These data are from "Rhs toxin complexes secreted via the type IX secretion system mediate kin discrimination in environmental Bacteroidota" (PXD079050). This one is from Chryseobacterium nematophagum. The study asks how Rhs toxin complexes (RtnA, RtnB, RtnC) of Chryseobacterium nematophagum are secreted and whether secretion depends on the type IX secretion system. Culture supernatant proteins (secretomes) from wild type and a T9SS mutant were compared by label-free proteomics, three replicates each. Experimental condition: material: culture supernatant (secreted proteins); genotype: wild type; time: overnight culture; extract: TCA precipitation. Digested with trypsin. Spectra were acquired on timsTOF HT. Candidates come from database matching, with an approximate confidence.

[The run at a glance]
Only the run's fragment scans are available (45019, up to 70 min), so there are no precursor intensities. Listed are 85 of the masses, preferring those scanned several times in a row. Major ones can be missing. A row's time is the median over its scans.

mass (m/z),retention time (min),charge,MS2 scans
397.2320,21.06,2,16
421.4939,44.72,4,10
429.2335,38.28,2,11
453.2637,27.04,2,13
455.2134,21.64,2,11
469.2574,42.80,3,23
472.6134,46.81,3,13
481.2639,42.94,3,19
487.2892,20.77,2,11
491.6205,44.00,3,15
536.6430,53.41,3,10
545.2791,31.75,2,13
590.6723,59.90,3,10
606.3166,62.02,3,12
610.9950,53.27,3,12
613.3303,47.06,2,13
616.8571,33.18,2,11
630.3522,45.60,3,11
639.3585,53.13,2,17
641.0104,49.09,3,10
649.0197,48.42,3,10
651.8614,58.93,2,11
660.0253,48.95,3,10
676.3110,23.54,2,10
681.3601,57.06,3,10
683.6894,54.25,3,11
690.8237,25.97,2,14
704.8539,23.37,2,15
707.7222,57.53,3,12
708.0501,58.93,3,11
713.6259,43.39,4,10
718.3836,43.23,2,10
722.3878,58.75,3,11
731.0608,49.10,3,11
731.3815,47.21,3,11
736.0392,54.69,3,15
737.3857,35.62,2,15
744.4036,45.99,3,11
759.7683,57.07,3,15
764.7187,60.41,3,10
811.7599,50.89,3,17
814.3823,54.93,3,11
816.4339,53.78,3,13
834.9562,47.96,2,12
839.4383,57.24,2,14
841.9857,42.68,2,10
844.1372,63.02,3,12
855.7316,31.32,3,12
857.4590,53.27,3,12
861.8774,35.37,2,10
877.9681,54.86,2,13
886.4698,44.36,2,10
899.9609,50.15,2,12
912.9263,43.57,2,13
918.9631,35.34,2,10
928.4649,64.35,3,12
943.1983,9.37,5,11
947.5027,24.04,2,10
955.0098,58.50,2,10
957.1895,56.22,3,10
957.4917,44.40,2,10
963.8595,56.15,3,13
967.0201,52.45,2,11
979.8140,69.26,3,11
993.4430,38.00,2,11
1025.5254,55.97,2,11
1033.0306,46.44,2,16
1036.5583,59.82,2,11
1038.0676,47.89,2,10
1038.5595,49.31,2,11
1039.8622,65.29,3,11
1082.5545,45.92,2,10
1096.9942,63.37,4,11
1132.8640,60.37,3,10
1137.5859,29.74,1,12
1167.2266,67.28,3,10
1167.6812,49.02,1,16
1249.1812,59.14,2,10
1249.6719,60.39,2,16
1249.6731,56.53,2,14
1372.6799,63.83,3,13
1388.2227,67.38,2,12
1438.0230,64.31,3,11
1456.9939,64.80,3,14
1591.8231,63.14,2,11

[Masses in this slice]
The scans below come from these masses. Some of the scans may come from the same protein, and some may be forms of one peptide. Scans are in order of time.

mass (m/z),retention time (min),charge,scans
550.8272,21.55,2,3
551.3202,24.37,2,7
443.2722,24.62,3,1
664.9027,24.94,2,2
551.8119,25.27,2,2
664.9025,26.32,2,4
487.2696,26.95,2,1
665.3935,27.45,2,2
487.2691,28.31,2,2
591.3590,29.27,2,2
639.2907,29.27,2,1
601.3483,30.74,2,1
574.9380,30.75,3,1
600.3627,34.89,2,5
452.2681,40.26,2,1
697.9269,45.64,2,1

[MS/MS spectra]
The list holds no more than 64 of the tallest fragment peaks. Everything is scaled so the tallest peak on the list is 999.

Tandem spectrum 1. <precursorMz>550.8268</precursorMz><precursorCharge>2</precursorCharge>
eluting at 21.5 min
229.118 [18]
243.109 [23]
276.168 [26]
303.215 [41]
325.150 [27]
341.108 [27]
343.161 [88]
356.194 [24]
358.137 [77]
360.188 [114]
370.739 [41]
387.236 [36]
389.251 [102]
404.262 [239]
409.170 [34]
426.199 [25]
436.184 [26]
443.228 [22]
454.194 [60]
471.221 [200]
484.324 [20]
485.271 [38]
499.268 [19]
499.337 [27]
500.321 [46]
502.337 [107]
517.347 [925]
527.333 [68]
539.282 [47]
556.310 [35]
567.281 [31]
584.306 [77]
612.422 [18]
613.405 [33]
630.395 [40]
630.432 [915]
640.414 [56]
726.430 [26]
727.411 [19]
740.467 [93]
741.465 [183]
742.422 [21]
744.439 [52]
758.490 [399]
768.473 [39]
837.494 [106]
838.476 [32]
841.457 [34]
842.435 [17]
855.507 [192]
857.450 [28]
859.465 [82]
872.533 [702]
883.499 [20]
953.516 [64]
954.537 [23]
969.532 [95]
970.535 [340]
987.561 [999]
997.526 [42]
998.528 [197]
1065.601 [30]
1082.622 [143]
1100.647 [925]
What each peak is: 303.22 -> y2 | 404.26 -> y3 | 517.35 -> y4 | 630.43 -> y5 | 758.49 -> y6 | 872.53 -> y7 | 987.56 -> y8 | 229.12 -> b2 | 343.16 -> b3 | 471.22 -> b4 | 584.31 -> b5 | 954.54 -> b8 | 387.24 -> y3-NH3 | 499.34 -> y4-H2O | 500.32 -> y4-NH3 | 612.42 -> y5-H2O | 613.41 -> y5-NH3 | 741.47 -> y6-NH3 | 370.74 -> y6-H2O++ | 855.51 -> y7-NH3 | 970.54 -> y8-NH3 | 325.15 -> b3-H2O | 454.19 -> b4-NH3 | 567.28 -> b5-NH3 | 443.23 -> a4 | 556.31 -> a5 | 1100.65 -> prec | 243.11 -> int. NQ | 356.19 -> int. NQI | 358.14 -> int. DNQ | 484.32 -> int. IITR
Possible peptides:
* IDNQIITRK [very strong]
Protein: T9SS C-terminal target domain-containing protein (D1632_04965, A0A3M7LFJ5)

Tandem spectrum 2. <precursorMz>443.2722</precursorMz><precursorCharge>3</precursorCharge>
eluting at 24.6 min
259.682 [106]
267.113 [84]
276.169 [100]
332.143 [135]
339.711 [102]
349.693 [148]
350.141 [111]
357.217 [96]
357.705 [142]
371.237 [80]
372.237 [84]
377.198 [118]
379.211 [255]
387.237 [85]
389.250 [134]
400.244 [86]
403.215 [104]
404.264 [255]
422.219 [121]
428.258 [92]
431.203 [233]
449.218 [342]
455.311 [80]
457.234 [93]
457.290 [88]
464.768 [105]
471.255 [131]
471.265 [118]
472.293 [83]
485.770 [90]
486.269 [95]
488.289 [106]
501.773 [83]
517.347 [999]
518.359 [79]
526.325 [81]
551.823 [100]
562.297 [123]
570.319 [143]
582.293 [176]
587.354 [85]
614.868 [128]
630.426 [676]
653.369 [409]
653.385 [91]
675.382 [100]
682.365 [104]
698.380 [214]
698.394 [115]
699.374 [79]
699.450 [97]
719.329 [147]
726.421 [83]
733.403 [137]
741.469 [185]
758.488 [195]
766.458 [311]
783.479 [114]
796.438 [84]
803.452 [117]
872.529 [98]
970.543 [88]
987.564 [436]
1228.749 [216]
Relative to scan 1, the neutral mass is about 227.16 Da heavier. The peaks in common include scan 1's y3, y4, y5, y6, y7 and y8. Shifted by that mass: that scan's b3 to 570.32 (b5 here), b4 to 698.38 (b6 here).
What each peak is: 404.26 -> y3 | 517.35 -> y4 | 630.43 -> y5 | 758.49 -> y6 | 872.53 -> y7 | 987.56 -> y8 | 1228.75 -> y10 | 614.87 -> y10++ | 570.32 -> b5 | 698.38 -> b6 | 349.69 -> b6++ | 387.24 -> y3-NH3 | 741.47 -> y6-NH3 | 371.24 -> y6-NH3++ | 428.26 -> y7-NH3++ | 970.54 -> y8-NH3 | 485.77 -> y8-NH3++ | 471.26 -> int. KIDN | 486.27 -> y8-NH3++ isotope
Possible peptides:
* VKIDNQIITRK [very strong]
Protein: T9SS C-terminal target domain-containing protein (D1632_04965, A0A3M7LFJ5)

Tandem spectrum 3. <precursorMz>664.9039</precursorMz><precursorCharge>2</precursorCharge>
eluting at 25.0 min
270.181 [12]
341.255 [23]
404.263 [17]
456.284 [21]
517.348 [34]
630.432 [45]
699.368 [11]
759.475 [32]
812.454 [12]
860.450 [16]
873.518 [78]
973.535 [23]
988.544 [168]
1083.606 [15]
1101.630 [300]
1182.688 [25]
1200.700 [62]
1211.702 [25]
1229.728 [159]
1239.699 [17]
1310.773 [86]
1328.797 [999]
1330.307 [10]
Relative to scan 2, this peptide measures about 1.00 Da heavier. The peaks in common include that scan's y3, y4 and y5. Moved by the same mass: scan 2's b6 to 699.37, y6 to 759.48, y7 to 873.52, y8 to 988.54, y10 to 1229.73.
What each peak is: 404.26 -> y3 | 517.35 -> y4 | 630.43 -> y5 | 759.48 -> y6 | 873.52 -> y7 | 988.54 -> y8 | 1101.63 -> y9 | 1229.73 -> y10 | 341.26 -> b3 | 456.28 -> b4 | 699.37 -> b6 | 812.45 -> b7 | 1182.69 -> b10 | 1328.80 -> prec
Possible peptides:
* VKIDNQ(deam)IITRK [very strong]
Protein: T9SS C-terminal target domain-containing protein (D1632_04965, A0A3M7LFJ5)

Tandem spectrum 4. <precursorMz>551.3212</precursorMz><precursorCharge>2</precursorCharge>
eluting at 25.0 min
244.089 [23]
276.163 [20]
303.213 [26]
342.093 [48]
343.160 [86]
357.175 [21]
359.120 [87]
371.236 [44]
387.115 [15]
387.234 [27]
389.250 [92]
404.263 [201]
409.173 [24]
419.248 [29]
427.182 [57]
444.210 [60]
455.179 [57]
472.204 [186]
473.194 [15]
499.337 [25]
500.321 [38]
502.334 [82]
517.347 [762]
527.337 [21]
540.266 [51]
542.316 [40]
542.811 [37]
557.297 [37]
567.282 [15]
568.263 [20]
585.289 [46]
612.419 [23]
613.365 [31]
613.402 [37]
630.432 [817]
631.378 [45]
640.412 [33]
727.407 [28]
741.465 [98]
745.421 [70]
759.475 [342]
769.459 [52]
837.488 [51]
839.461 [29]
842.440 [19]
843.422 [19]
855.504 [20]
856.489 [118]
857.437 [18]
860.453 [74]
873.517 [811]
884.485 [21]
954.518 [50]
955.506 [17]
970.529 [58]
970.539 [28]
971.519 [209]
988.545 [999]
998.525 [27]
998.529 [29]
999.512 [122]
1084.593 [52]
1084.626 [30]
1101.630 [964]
Relative to scan 1, this peptide measures about 0.99 Da heavier. The peaks in common include scan 1's b3, y2, y3, y4 and y5. Shifted by that mass: that scan's b4 to 472.20, b5 to 585.29, y6 to 759.48, y7 to 873.52, y8 to 988.55.
What each peak is: 303.21 -> y2 | 404.26 -> y3 | 517.35 -> y4 | 630.43 -> y5 | 759.48 -> y6 | 873.52 -> y7 | 988.55 -> y8 | 343.16 -> b3 | 472.20 -> b4 | 585.29 -> b5 | 387.23 -> y3-NH3 | 499.34 -> y4-H2O | 500.32 -> y4-NH3 | 612.42 -> y5-H2O | 613.40 -> y5-NH3 | 741.47 -> y6-H2O | 371.24 -> y6-H2O++ | 855.50 -> y7-H2O | 856.49 -> y7-NH3 | 970.53 -> y8-H2O | 971.52 -> y8-NH3 | 455.18 -> b4-NH3 | 567.28 -> b5-H2O | 568.26 -> b5-NH3 | 444.21 -> a4 | 557.30 -> a5 | 542.32 -> prec-H2O++ | 1101.63 -> prec | 357.18 -> int. NQ(deam)I | 359.12 -> int. DNQ(deam)
Possible peptides:
* IDNQ(deam)IITRK [very strong]
Protein: T9SS C-terminal target domain-containing protein (D1632_04965, A0A3M7LFJ5)

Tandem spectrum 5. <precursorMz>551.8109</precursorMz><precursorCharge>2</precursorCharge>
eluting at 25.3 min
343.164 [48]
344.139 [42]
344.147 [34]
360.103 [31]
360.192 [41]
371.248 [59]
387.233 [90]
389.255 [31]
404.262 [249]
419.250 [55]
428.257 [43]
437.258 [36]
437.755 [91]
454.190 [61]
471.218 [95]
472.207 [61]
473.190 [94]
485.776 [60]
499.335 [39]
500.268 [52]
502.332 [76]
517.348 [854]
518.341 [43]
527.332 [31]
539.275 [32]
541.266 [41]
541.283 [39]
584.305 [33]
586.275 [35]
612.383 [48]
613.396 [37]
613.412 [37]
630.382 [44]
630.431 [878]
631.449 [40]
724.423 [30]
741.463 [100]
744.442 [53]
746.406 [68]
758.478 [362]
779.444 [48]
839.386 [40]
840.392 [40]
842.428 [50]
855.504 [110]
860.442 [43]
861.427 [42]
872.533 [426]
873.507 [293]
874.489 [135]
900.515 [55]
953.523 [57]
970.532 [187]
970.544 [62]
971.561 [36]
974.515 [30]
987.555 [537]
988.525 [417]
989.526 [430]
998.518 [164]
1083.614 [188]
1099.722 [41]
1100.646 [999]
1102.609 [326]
Compared with scan 4, this peptide measures about 0.98 Da heavier. The peaks in common include scan 4's y3, y4 and y5. Moved by the same mass: that scan's b3 to 344.15, b4 to 473.19, b5 to 586.28, y7 to 874.49, y8 to 989.53.
What each peak is: 404.26 -> y3 | 517.35 -> y4 | 630.43 -> y5 | 874.49 -> y7 | 437.76 -> y7++ | 989.53 -> y8 | 344.15 -> b3 | 473.19 -> b4 | 586.28 -> b5 | 387.23 -> y3-NH3 | 499.34 -> y4-H2O | 613.40 -> y5-NH3 | 741.46 -> y6-H2O | 1102.61 -> prec | 360.10 -> int. DN(deam)Q(deam)
Possible peptides:
* IDN(deam)Q(deam)IITRK [moderate]
* IDN(deam)QIITRK at M+1 [very weak]
The 1 Da shift has two readings: isotope or deamidation.
Protein: T9SS C-terminal target domain-containing protein (D1632_04965, A0A3M7LFJ5)

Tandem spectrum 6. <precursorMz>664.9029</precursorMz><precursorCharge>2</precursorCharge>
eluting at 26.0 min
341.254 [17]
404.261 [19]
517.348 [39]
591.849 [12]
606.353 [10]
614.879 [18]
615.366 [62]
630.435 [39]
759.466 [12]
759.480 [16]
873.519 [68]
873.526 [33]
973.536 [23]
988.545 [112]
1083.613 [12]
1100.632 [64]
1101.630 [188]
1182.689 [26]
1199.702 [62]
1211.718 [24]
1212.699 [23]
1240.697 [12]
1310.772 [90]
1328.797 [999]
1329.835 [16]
Same precursor as scan 3. Shared peaks include that scan's b10, y3, y4, y5, y6, y7, y8 and y9.
What each peak is: 404.26 -> y3 | 517.35 -> y4 | 630.44 -> y5 | 759.47 -> y6 | 873.52 -> y7 | 988.55 -> y8 | 1101.63 -> y9 | 615.37 -> y10++ | 341.25 -> b3 | 1182.69 -> b10 | 591.85 -> b10++ | 1083.61 -> y9-H2O | 1211.72 -> y10-H2O | 1212.70 -> y10-NH3 | 606.35 -> y10-H2O++ | 1328.80 -> prec
Possible peptides:
* VKIDNQ(deam)IITRK [strong]
Protein: T9SS C-terminal target domain-containing protein (D1632_04965, A0A3M7LFJ5)

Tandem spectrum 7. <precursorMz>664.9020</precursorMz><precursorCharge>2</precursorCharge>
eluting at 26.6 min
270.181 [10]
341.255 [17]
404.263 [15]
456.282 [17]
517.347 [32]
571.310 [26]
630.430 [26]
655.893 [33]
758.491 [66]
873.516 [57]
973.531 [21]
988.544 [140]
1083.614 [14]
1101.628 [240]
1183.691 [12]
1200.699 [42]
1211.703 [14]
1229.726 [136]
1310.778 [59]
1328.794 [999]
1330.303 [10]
The same precursor as scan 6. A modification may sit on another residue here, which would move the fragments between the two sites. Recurring here: scan 6's b3, y3, y4, y5, y7, y8 and y9.
What each peak is: 404.26 -> y3 | 517.35 -> y4 | 630.43 -> y5 | 758.49 -> y6 | 873.52 -> y7 | 988.54 -> y8 | 1101.63 -> y9 | 1229.73 -> y10 | 341.26 -> b3 | 456.28 -> b4 | 571.31 -> b5 | 1083.61 -> y9-H2O | 1211.70 -> y10-H2O | 655.89 -> prec-H2O++ | 1328.79 -> prec
Possible peptides:
* VKIDN(deam)QIITRK [very strong]
Protein: T9SS C-terminal target domain-containing protein (D1632_04965, A0A3M7LFJ5)

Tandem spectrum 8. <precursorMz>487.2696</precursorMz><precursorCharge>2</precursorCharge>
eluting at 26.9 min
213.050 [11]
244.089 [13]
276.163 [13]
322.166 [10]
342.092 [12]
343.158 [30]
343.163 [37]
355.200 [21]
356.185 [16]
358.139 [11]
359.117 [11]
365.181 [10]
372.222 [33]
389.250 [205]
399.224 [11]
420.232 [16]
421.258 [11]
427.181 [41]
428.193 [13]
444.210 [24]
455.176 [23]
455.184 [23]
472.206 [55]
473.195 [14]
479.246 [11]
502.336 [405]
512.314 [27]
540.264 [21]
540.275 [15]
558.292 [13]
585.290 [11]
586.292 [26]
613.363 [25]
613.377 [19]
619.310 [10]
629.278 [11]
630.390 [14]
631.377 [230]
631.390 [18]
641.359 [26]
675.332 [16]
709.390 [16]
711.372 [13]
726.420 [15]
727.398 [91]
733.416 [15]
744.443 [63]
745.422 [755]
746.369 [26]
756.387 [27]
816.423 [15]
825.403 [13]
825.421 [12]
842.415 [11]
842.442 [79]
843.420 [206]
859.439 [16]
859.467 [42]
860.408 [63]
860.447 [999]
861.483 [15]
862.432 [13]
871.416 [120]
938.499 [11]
Compared with scan 4, this peptide measures about 128.10 Da lighter. The peaks in common include that scan's b3, b4 and b5. Moved by the same mass: scan 4's y3 to 276.16 (y2 here), y4 to 389.25 (y3 here), y5 to 502.34 (y4 here), y6 to 631.38 (y5 here), y7 to 745.42 (y6 here).
What each peak is: 276.16 -> y2 | 389.25 -> y3 | 502.34 -> y4 | 631.38 -> y5 | 745.42 -> y6 | 860.45 -> y7 | 343.16 -> b3 | 472.21 -> b4 | 585.29 -> b5 | 372.22 -> y3-NH3 | 613.36 -> y5-H2O | 842.44 -> y7-H2O | 843.42 -> y7-NH3 | 455.18 -> b4-NH3 | 444.21 -> a4
Possible peptides:
* IDNQ(deam)IITR [very strong]
Protein: T9SS C-terminal target domain-containing protein (D1632_04965, A0A3M7LFJ5)

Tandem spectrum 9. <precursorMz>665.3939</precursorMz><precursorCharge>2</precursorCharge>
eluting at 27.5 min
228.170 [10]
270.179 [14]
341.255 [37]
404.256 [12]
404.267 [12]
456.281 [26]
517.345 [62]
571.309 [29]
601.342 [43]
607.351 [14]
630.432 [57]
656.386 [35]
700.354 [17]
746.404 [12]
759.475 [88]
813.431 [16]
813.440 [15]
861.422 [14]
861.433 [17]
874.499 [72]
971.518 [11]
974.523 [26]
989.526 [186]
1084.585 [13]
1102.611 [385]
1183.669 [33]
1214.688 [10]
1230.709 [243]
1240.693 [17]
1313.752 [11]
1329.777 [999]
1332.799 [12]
What each peak is: 874.50 -> y7 | 989.53 -> y8 | 1102.61 -> y9 | 601.34 -> y10++ | 228.17 -> b2 | 341.26 -> b3 | 456.28 -> b4 | 1183.67 -> b10 | 971.52 -> y8-H2O | 656.39 -> prec-H2O++ | 1329.78 -> prec
Possible peptides:
* KVLDERIITDK [very strong]
Protein: Aminopeptidase (D1632_16650, A0A3M7L8Z8)

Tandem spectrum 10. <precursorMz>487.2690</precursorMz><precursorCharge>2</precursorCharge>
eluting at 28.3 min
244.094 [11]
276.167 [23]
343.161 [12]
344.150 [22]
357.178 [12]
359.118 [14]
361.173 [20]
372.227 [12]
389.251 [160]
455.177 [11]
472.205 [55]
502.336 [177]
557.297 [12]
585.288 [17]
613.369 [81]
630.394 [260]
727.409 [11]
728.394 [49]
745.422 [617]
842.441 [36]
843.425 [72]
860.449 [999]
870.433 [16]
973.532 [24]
Same precursor as scan 8. A modification may sit on another residue here, which would move the fragments between the two sites. Recurring here: that scan's b4, b5, y2, y3, y4, y6 and y7.
What each peak is: 276.17 -> y2 | 389.25 -> y3 | 502.34 -> y4 | 630.39 -> y5 | 745.42 -> y6 | 860.45 -> y7 | 344.15 -> b3 | 472.21 -> b4 | 585.29 -> b5 | 372.23 -> y3-NH3 | 613.37 -> y5-NH3 | 727.41 -> y6-H2O | 728.39 -> y6-NH3 | 842.44 -> y7-H2O | 843.43 -> y7-NH3 | 455.18 -> b4-NH3 | 557.30 -> a5 | 973.53 -> prec | 244.09 -> int. N(deam)Q | 357.18 -> int. N(deam)QI | 359.12 -> int. DN(deam)Q
Possible peptides:
* IDN(deam)QIITR [strong]
Protein: T9SS C-terminal target domain-containing protein (D1632_04965, A0A3M7LFJ5)

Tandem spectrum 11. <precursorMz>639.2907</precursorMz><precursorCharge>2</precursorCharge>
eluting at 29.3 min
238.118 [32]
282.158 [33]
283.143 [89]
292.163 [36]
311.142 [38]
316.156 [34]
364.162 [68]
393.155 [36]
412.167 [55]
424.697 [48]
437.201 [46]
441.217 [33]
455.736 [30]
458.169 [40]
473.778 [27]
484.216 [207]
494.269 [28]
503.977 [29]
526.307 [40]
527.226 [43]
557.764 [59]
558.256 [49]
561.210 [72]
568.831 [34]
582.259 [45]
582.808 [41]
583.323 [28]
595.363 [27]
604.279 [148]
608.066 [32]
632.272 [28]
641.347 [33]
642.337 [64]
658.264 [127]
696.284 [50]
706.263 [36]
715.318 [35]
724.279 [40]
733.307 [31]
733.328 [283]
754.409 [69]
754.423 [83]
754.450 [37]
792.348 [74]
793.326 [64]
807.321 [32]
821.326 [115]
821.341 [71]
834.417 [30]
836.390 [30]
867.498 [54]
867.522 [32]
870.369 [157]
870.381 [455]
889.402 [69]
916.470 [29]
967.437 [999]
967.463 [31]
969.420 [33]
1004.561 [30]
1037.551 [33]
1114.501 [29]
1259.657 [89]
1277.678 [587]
What each peak is: 441.22 -> y3 | 604.28 -> y4 | 733.33 -> y5 | 870.38 -> y6 | 967.44 -> y7 | 484.22 -> y7++ | 1114.50 -> y8 | 557.76 -> y8++ | 311.14 -> b2 | 715.32 -> y5-H2O | 283.14 -> a2 | 364.16 -> int. PHE | 527.23 -> int. PHEY | 561.21 -> int. HEYM | 658.26 -> int. PHEYM | 821.33 -> int. PHEYMY
Possible peptides:
* YFPHEYMYK [very strong]
Protein: Deoxyhypusine synthase (D1632_16825, A0A3M7L6Z5)

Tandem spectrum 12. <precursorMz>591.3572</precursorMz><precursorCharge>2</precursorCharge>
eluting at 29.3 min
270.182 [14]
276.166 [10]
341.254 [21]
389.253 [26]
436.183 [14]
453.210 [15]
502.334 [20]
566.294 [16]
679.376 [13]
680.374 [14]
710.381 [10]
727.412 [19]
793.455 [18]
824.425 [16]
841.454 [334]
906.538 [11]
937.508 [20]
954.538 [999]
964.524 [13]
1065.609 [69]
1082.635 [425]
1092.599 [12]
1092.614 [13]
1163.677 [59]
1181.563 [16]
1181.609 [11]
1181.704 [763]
Relative to scan 7, the neutral mass is about 147.09 Da lighter. Shared peaks include scan 7's b3. Moved by the same mass: scan 7's y8 to 841.45 (y7 here), y9 to 954.54 (y8 here), y10 to 1082.64 (y9 here).
What each peak is: 276.17 -> y2 | 389.25 -> y3 | 502.33 -> y4 | 841.45 -> y7 | 954.54 -> y8 | 1082.64 -> y9 | 341.25 -> b3 | 680.37 -> b6 | 793.46 -> b7 | 906.54 -> b8 | 727.41 -> y6-NH3 | 824.43 -> y7-NH3 | 937.51 -> y8-NH3 | 1065.61 -> y9-NH3 | 1181.70 -> prec | 453.21 -> int. ID(-h2o)NQ
Possible peptides:
* VKID(-h2o)NQIITR [strong]
Protein: T9SS C-terminal target domain-containing protein (D1632_04965, A0A3M7LFJ5)

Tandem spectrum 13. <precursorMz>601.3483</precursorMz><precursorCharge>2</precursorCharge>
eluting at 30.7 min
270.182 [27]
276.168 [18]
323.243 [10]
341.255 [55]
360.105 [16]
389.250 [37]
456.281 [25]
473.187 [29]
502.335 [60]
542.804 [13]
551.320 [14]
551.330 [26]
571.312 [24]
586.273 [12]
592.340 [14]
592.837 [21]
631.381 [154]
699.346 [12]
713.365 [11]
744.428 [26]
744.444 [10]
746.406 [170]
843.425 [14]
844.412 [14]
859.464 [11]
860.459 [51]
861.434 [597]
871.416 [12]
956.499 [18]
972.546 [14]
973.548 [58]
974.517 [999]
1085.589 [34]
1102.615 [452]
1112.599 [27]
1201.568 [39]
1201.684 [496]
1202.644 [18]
Relative to scan 7, the neutral mass is about 127.11 Da lighter. Recurring here: scan 7's b3, b4 and b5. Shifted by that mass: scan 7's y6 to 631.38 (y5 here), y7 to 746.41 (y6 here), y8 to 861.43 (y7 here), y9 to 974.52 (y8 here), y10 to 1102.62 (y9 here).
What each peak is: 276.17 -> y2 | 389.25 -> y3 | 502.34 -> y4 | 631.38 -> y5 | 746.41 -> y6 | 861.43 -> y7 | 974.52 -> y8 | 1102.62 -> y9 | 341.26 -> b3 | 456.28 -> b4 | 571.31 -> b5 | 843.43 -> y7-H2O | 844.41 -> y7-NH3 | 956.50 -> y8-H2O | 1085.59 -> y9-NH3 | 542.80 -> y9-H2O++ | 323.24 -> b3-H2O | 592.34 -> prec-H2O++ | 592.84 -> prec-NH3++ | 1201.68 -> prec | 360.11 -> int. DN(deam)Q(deam) | 473.19 -> int. IDN(deam)Q(deam)
Possible peptides:
* VKIDN(deam)Q(deam)IITR [very strong]
Protein: T9SS C-terminal target domain-containing protein (D1632_04965, A0A3M7LFJ5)

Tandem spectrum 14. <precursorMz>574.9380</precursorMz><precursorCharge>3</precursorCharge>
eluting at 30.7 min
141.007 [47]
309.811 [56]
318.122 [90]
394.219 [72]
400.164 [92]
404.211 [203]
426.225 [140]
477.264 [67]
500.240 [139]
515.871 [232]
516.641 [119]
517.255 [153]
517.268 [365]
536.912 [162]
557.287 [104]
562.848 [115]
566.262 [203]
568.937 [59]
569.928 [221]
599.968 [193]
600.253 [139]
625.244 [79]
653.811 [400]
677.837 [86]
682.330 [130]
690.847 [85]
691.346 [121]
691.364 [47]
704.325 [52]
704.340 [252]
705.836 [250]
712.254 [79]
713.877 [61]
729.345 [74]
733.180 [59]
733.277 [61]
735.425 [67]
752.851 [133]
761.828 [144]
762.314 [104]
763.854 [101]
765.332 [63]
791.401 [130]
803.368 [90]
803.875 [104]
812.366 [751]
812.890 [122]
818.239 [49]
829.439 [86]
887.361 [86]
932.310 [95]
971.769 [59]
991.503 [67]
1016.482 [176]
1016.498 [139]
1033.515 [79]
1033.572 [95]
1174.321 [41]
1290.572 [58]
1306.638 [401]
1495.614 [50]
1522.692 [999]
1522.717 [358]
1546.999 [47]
What each peak is: 404.21 -> y6++ | 1033.52 -> y8 | 517.26 -> y8++ | 1306.64 -> y10 | 653.81 -> y10++ | 704.34 -> y11++ | 1522.69 -> y12 | 812.37 -> y13++ | 1016.48 -> y8-NH3 | 752.85 -> y12-H2O++ | 803.37 -> y13-H2O++ | 803.88 -> y13-NH3++ | 568.94 -> prec-H2O+++
Possible peptides:
* VTDTC(cam)IPEEEAFRR [strong]
Protein: Deoxyhypusine synthase (D1632_16825, A0A3M7L6Z5)

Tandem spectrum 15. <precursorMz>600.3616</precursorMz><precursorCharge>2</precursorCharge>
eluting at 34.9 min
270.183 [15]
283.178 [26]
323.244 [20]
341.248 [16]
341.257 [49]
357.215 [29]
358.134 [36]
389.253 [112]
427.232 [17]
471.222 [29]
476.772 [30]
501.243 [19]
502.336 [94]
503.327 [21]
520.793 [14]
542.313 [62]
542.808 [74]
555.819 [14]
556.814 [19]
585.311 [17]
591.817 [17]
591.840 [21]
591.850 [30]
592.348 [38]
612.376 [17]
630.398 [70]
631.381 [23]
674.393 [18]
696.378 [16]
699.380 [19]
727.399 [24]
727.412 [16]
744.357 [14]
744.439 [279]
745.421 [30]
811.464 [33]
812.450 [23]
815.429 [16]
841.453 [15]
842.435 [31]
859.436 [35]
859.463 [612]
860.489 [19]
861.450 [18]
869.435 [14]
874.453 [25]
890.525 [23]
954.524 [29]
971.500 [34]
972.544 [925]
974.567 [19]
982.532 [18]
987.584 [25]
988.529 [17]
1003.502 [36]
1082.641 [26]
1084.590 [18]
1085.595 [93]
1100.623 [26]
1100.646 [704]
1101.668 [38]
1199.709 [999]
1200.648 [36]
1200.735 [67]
Against scan 13, the neutral mass is about 1.97 Da lighter. Recurring here: scan 13's b3, y3 and y4. Shifted by that mass: scan 13's y6 to 744.44, y7 to 859.46, y8 to 972.54, y9 to 1100.65.
What each peak is: 389.25 -> y3 | 502.34 -> y4 | 630.40 -> y5 | 744.44 -> y6 | 859.46 -> y7 | 972.54 -> y8 | 1100.65 -> y9 | 341.26 -> b3 | 811.46 -> b7 | 612.38 -> y5-H2O | 727.41 -> y6-NH3 | 841.45 -> y7-H2O | 842.44 -> y7-NH3 | 1082.64 -> y9-H2O | 542.31 -> y9-NH3++ | 323.24 -> b3-H2O | 591.85 -> prec-NH3++ | 1199.71 -> prec | 357.22 -> int. KID | 358.13 -> int. DNQ | 471.22 -> int. IDNQ | 592.35 -> prec-NH3++ isotope
Possible peptides:
* VKIDNQIITR [very strong]
Protein: T9SS C-terminal target domain-containing protein (D1632_04965, A0A3M7LFJ5)

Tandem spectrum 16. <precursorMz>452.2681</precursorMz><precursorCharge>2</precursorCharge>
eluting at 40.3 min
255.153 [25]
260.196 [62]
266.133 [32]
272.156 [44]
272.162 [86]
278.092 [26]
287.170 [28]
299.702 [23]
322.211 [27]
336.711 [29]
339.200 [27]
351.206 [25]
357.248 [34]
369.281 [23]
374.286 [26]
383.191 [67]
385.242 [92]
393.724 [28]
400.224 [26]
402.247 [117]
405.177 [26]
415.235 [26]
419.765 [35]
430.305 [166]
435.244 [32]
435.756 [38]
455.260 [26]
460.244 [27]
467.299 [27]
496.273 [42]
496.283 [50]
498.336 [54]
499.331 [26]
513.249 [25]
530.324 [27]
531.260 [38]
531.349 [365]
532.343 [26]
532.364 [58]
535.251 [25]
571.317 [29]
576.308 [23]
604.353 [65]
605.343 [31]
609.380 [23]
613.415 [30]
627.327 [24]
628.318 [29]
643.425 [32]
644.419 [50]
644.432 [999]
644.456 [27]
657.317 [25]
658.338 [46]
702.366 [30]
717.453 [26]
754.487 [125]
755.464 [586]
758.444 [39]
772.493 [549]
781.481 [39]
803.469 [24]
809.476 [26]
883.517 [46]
What each peak is: 260.20 -> y2 | 430.31 -> y4 | 531.35 -> y5 | 644.43 -> y6 | 772.49 -> y7 | 531.26 -> b5 | 754.49 -> y7-H2O | 755.46 -> y7-NH3 | 513.25 -> b5-H2O | 272.16 -> int. ITG | 385.24 -> int. ITGL
Possible peptides:
* MQITGLLK [very strong]
Protein: Uncharacterized protein (D1632_12225, A0A3M7L8N8)

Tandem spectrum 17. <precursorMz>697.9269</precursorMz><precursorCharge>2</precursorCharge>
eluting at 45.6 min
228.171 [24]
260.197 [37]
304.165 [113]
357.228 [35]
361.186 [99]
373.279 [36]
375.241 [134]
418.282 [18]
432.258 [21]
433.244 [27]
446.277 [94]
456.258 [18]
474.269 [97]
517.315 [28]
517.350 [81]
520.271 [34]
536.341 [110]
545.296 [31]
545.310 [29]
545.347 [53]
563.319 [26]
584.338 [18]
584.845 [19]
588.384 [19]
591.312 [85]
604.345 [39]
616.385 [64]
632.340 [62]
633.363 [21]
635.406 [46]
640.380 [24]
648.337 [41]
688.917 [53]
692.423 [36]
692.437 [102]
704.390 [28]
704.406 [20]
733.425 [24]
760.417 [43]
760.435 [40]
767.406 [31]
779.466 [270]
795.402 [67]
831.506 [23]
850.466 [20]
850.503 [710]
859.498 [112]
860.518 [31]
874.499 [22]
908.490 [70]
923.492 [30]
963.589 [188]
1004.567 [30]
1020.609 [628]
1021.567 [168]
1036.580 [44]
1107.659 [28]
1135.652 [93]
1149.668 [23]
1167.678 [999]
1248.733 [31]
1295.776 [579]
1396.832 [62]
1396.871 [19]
What each peak is: 632.34 -> b7 | 795.40 -> b8 | 908.49 -> b9 | 1021.57 -> b10 | 1149.67 -> b11 | 1248.73 -> b12 | 228.17 -> y2-H2O | 604.35 -> a7 | 767.41 -> a8 | 688.92 -> prec-H2O++
Possible peptides:
* FGIASGVYLLKVK [strong]
Protein: T9SS C-terminal target domain-containing protein (D1632_04965, A0A3M7LFJ5)

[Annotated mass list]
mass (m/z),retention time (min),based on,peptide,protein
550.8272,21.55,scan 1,IDNQIITRK,T9SS C-terminal target domain-containing protein (A0A3M7LFJ5)
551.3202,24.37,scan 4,IDNQ(deam)IITRK,T9SS C-terminal target domain-containing protein (A0A3M7LFJ5)
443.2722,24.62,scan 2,VKIDNQIITRK,T9SS C-terminal target domain-containing protein (A0A3M7LFJ5)
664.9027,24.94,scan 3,VKIDNQ(deam)IITRK,T9SS C-terminal target domain-containing protein (A0A3M7LFJ5)
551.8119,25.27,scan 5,IDN(deam)Q(deam)IITRK (uncertain),T9SS C-terminal target domain-containing protein (A0A3M7LFJ5)
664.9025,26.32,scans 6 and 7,VKIDN(deam)QIITRK,T9SS C-terminal target domain-containing protein (A0A3M7LFJ5)
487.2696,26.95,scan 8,IDNQ(deam)IITR,T9SS C-terminal target domain-containing protein (A0A3M7LFJ5)
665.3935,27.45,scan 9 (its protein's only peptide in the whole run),KVLDERIITDK,Aminopeptidase (A0A3M7L8Z8) (rests on one peptide)
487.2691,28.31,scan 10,IDN(deam)QIITR,T9SS C-terminal target domain-containing protein (A0A3M7LFJ5)
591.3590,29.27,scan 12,VKID(-h2o)NQIITR,T9SS C-terminal target domain-containing protein (A0A3M7LFJ5)
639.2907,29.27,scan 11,YFPHEYMYK,Deoxyhypusine synthase (A0A3M7L6Z5)
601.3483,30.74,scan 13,VKIDN(deam)Q(deam)IITR,T9SS C-terminal target domain-containing protein (A0A3M7LFJ5)
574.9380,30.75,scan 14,VTDTC(cam)IPEEEAFRR,Deoxyhypusine synthase (A0A3M7L6Z5)
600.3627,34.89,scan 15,VKIDNQIITR,T9SS C-terminal target domain-containing protein (A0A3M7LFJ5)
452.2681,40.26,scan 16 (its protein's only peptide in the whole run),MQITGLLK,Uncharacterized protein (A0A3M7L8N8) (rests on one peptide)
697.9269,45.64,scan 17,FGIASGVYLLKVK,T9SS C-terminal target domain-containing protein (A0A3M7LFJ5)

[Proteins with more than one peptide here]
- Scans 1, 2, 3, 4, 5, 6, 7, 8, 10, 12, 13, 15 and 17: 5 peptides of T9SS C-terminal target domain-containing protein (D1632_04965, A0A3M7LFJ5). These scans cover residues 782-803 of its 806 residues.
- Scans 11 and 14: 2 peptides of Deoxyhypusine synthase (D1632_16825, A0A3M7L6Z5). These scans cover residues 112-125 and 144-152 of its 324 residues.